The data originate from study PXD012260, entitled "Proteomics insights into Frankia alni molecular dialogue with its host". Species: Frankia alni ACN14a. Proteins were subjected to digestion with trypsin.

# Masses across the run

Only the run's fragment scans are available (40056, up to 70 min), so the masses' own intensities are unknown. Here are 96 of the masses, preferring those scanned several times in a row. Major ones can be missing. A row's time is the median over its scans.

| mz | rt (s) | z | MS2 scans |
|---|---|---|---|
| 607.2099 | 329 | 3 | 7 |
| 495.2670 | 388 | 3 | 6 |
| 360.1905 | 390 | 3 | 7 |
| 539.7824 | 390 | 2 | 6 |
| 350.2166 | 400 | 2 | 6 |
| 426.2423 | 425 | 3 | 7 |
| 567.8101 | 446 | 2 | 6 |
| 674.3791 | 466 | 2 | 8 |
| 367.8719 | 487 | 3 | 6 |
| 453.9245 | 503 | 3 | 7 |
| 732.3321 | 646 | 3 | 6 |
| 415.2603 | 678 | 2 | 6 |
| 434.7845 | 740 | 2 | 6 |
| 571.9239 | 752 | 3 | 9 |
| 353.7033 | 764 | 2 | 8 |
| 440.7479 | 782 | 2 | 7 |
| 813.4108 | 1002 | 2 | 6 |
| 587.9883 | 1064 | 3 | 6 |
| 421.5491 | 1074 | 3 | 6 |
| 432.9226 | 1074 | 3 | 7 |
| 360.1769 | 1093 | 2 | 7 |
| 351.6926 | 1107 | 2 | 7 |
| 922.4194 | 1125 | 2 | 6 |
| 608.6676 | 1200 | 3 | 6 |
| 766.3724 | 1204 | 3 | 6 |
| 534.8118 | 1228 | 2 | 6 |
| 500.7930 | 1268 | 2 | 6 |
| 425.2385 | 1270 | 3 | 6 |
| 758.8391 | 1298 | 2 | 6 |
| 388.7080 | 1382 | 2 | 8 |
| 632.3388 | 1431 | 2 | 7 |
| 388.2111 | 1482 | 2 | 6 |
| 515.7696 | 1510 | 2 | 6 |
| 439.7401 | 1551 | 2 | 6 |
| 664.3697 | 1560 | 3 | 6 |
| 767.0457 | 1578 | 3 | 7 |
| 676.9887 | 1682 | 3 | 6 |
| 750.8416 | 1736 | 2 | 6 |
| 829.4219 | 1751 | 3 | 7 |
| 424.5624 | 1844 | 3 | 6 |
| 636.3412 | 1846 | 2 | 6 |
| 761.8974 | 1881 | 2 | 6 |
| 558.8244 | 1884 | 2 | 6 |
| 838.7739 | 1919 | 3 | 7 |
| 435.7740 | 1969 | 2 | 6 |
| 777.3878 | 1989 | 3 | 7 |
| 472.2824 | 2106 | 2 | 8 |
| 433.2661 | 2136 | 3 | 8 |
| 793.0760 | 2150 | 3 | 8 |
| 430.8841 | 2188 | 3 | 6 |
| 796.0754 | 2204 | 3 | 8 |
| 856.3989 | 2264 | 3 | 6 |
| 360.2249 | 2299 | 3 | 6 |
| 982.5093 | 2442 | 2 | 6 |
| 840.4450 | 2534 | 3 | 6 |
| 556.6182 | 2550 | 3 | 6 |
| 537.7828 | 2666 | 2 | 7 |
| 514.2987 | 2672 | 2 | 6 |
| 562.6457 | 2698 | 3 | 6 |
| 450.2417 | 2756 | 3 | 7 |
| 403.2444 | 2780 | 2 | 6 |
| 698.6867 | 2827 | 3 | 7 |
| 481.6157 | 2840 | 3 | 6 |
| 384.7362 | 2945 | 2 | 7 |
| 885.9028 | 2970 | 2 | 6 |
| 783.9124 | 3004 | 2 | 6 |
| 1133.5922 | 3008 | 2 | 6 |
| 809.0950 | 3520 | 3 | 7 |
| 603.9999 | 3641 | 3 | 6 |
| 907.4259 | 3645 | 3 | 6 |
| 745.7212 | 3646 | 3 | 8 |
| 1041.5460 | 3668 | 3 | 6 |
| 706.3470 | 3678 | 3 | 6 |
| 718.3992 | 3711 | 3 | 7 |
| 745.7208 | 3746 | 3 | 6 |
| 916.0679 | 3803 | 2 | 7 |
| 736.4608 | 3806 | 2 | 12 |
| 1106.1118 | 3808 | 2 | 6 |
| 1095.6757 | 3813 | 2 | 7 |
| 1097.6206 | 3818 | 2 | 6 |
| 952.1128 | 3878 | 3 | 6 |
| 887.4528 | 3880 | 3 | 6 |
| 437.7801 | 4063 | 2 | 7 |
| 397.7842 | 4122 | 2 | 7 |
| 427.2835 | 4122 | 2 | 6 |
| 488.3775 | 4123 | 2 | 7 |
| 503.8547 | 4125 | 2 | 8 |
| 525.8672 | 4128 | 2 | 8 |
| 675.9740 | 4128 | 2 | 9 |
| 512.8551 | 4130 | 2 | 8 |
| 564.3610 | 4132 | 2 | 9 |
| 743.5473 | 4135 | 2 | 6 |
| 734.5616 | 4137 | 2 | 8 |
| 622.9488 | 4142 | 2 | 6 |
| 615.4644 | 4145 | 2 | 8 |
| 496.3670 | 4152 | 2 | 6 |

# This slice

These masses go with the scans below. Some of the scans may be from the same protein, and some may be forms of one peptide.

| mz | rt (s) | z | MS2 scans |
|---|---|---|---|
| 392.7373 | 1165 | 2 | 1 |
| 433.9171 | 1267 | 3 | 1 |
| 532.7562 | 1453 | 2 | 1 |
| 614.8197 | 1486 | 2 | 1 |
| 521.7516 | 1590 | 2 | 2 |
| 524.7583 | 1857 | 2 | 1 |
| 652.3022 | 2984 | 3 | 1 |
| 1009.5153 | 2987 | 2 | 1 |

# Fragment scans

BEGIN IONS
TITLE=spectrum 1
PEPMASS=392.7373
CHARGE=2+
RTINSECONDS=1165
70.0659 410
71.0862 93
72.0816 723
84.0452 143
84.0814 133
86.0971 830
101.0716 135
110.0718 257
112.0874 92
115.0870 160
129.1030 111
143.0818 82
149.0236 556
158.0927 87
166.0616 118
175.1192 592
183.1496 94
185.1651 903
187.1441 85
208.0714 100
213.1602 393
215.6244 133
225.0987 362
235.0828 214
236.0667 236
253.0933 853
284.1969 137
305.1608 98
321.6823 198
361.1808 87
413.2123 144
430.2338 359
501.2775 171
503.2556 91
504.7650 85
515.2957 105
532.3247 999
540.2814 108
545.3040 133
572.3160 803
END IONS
Peptide call: VLAAPGTR
How sure: 0.99
From: Beta-lactamase-related domain-containing protein (FRAAL1170, Q0RRI7)
Marked peaks: immonium P at 70.0659, immonium V at 72.0816, immonium L/I at 86.0971, immonium R-NH3 at 112.0874, AA-CO internal at 115.0870, AA internal at 143.0818, y1-NH3 at 158.0927, y1 at 175.1192, a2 at 185.1651, b2 at 213.1602, y4^2+ at 215.6244, b3 at 284.1969, y4-NH3 at 413.2123, y5 at 501.2775, y6 at 572.3160

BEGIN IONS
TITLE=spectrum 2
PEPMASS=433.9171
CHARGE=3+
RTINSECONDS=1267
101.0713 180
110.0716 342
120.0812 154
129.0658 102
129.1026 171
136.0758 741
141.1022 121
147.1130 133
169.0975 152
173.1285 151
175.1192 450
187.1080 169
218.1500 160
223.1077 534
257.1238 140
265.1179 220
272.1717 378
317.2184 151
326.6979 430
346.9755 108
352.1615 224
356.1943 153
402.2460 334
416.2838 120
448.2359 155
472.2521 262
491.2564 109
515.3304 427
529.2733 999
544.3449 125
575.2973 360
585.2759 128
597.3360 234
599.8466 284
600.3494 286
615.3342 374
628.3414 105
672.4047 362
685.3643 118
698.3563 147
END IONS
Peptide call: RVTDGVGAQVVAK
How sure: 0.99
From: Cysteine synthase (cysK, Q0RKG4)
Marked peaks: immonium Q at 101.0713, y1-H2O at 129.1026, y1 at 147.1130, y2 at 218.1500, GAQ internal at 257.1238, y3 at 317.2184, VGAQ internal at 356.1943, y4 at 416.2838, b4 at 472.2521, b5 at 529.2733, y5 at 544.3449, a6 at 600.3494, b6 at 628.3414, y7 at 672.4047, b7 at 685.3643

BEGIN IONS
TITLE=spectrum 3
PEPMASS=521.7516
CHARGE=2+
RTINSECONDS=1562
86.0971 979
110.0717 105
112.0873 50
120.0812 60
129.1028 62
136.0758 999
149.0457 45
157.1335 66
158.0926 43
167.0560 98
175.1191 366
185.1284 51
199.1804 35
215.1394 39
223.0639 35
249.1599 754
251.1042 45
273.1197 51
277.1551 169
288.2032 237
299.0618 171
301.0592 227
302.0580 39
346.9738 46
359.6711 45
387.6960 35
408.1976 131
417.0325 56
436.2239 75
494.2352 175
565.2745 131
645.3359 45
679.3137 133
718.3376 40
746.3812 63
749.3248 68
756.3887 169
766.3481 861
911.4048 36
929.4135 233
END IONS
Peptide call: IYSNAGFDR
How sure: 0.99
From: Beta-lactamase-related domain-containing protein (FRAAL1170, Q0RRI7)
Marked peaks: immonium L/I at 86.0971, immonium R-NH3 at 112.0873, immonium F at 120.0812, immonium Y at 136.0758, y1-NH3 at 158.0926, y1 at 175.1191, a2 at 249.1599, YS internal at 251.1042, y2-NH3 at 273.1197, b2 at 277.1551, y4 at 494.2352, y5 at 565.2745, y6 at 679.3137, y7-NH3 at 749.3248, y7 at 766.3481, y8-H2O at 911.4048, y8 at 929.4135

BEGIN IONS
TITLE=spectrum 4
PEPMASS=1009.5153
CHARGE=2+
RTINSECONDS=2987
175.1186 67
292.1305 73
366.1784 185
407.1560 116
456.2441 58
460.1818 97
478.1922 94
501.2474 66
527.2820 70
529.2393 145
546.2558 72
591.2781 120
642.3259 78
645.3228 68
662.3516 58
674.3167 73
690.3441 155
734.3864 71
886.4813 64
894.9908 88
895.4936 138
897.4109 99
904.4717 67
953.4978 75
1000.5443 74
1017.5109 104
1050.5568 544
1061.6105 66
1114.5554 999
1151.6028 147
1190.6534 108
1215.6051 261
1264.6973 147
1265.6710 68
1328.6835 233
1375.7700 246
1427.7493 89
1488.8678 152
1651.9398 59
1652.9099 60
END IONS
Peptide call: AYGADLVLTPGPEGM[Oxidation]AGAIAK
How sure: 0.90
From: Cysteine synthase (cysK, Q0RKG4)
Marked peaks: b3 at 292.1305, YGAD internal at 407.1560, b5-H2O at 460.1818, b5 at 478.1922, b6 at 591.2781, a7 at 662.3516, b7 at 690.3441, y8 at 734.3864, b9 at 904.4717, y11-CH4SO at 953.4978, y11 at 1017.5109, y12-CH4SO at 1050.5568, y12 at 1114.5554, y13-CH4SO at 1151.6028, y13 at 1215.6051, y14-CH4SO at 1264.6973, y14 at 1328.6835, y15 at 1427.7493

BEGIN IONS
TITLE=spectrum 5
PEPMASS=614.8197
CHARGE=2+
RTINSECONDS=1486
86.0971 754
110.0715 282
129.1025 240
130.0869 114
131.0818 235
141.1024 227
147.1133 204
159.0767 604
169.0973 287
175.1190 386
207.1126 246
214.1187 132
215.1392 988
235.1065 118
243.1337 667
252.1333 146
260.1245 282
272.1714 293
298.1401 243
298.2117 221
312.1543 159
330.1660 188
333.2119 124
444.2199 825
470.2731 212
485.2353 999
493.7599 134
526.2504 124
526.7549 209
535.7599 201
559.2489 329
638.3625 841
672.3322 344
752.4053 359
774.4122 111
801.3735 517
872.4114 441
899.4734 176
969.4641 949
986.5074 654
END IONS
Peptide call: LESFNPAHSVK
How sure: 0.99
From: Cysteine synthase (cysK, Q0RKG4)
Marked peaks: immonium L/I at 86.0971, immonium H at 110.0715, y1-H2O at 129.1025, y1-NH3 at 130.0869, PA-CO internal at 141.1024, y1 at 147.1133, PA internal at 169.0973, SF-CO internal at 207.1126, a2 at 215.1392, SF internal at 235.1065, b2 at 243.1337, b3-H2O at 312.1543, b3 at 330.1660, y3 at 333.2119, y4 at 470.2731, y9^2+ at 493.7599, y6 at 638.3625, y7 at 752.4053, y8 at 899.4734, y9 at 986.5074
Probably mixed in: SATPAELDGPDR (2+, m/z 614.79): b2 at 159.0767, y1 at 175.1190, b3 at 260.1245, y4 at 444.2199, y5 at 559.2489, y6 at 672.3322, y7 at 801.3735, y8 at 872.4114, y9 at 969.4641

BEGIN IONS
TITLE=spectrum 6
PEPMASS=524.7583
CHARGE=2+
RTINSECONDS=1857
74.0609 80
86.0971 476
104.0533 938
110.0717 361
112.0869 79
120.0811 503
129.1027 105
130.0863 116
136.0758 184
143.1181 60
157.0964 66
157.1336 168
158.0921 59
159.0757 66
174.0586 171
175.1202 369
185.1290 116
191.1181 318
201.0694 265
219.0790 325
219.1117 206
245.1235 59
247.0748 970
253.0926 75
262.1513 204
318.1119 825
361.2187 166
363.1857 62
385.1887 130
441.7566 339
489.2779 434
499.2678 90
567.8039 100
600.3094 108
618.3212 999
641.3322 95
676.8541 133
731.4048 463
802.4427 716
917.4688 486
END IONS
Peptide call: MDALEQVSR
How sure: 0.99
From: Beta-lactamase-related domain-containing protein (FRAAL1170, Q0RRI7)
Marked peaks: immonium L/I at 86.0971, immonium M at 104.0533, immonium R-NH3 at 112.0869, AL-CO internal at 157.1336, y1-NH3 at 158.0921, y1 at 175.1202, AL internal at 185.1290, a2 at 219.0790, y2-NH3 at 245.1235, b2 at 247.0748, y2 at 262.1513, b3 at 318.1119, y3 at 361.2187, y4 at 489.2779, y5-H2O at 600.3094, y5 at 618.3212, y6 at 731.4048, y7 at 802.4427, y8 at 917.4688

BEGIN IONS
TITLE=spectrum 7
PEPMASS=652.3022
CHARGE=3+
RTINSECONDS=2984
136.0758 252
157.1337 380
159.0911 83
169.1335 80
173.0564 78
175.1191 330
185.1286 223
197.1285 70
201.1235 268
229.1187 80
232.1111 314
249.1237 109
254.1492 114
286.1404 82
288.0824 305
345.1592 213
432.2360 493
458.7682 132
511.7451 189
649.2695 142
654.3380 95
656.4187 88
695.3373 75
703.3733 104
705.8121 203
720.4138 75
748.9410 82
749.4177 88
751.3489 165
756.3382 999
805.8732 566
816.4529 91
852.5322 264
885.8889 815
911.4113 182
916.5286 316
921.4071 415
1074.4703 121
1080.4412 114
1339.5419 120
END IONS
Peptide call: LAC[Carbamidomethyl]VTLC[Carbamidomethyl]DRDFGDWAR
How sure: 0.99
From: Beta-lactamase-related domain-containing protein (FRAAL1170, Q0RRI7)
Marked peaks: a2 at 157.1337, immonium W at 159.0911, GD internal at 173.0564, y1 at 175.1191, b2 at 185.1286, VT internal at 201.1235, b3 at 345.1592, y3 at 432.2360, y8^2+ at 511.7451, y10^2+ at 649.2695, y11^2+ at 705.8121, y6 at 751.3489, y12^2+ at 756.3382, y13^2+ at 805.8732, y14^2+ at 885.8889, y15^2+ at 921.4071

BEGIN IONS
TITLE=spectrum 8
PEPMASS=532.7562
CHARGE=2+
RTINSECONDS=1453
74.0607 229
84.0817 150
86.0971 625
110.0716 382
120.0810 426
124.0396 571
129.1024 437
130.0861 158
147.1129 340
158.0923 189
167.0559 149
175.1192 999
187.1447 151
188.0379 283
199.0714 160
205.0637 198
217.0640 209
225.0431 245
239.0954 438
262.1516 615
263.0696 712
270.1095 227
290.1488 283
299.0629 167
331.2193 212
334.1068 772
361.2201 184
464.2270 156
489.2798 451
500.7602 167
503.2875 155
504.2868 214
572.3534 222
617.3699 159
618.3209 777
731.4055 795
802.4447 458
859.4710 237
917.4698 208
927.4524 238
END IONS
Against scan 6, the neutral mass is about 16.00 Da heavier. The peaks in common include that scan's y1, y2, y3, y4, y5, y6, y7 and y8. Shifted by that mass: scan 6's b2 to 263.0696, b3 to 334.1068.
Peptide call: M[Oxidation]DALEQVSR
How sure: 0.99
From: Beta-lactamase-related domain-containing protein (FRAAL1170, Q0RRI7)
Marked peaks: immonium L/I at 86.0971, y1-NH3 at 158.0923, y1 at 175.1192, b2-CH4SO at 199.0714, y2 at 262.1516, b2 at 263.0696, b3-CH4SO at 270.1095, b3 at 334.1068, y3 at 361.2201, y4 at 489.2798, parent-CH4SO^2+ at 500.7602, y5 at 618.3209, y6 at 731.4055, y7 at 802.4447, y8 at 917.4698

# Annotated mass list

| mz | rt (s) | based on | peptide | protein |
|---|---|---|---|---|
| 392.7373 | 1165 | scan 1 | VLAAPGTR | Beta-lactamase-related domain-containing protein (Q0RRI7) |
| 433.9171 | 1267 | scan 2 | RVTDGVGAQVVAK | cysK |
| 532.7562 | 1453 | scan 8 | M[Oxidation]DALEQVSR | Beta-lactamase-related domain-containing protein (Q0RRI7) |
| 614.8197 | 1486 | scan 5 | LESFNPAHSVK | cysK |
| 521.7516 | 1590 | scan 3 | IYSNAGFDR | Beta-lactamase-related domain-containing protein (Q0RRI7) |
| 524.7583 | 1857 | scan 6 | MDALEQVSR | Beta-lactamase-related domain-containing protein (Q0RRI7) |
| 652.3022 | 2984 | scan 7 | LAC[Carbamidomethyl]VTLC[Carbamidomethyl]DRDFGDWAR | Beta-lactamase-related domain-containing protein (Q0RRI7) |
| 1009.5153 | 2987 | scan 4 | AYGADLVLTPGPEGM[Oxidation]AGAIAK | cysK |

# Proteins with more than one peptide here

- Scans 1, 3, 6, 7 and 8: 4 peptides of Beta-lactamase-related domain-containing protein (FRAAL1170, Q0RRI7). These scans cover residues 1-9, 97-104, 106-114 and 247-262 of its 285 residues.
- Scans 2, 4 and 5: 3 peptides of Cysteine synthase (cysK, Q0RKG4). These scans cover residues 21-44 and 108-128 of its 310 residues.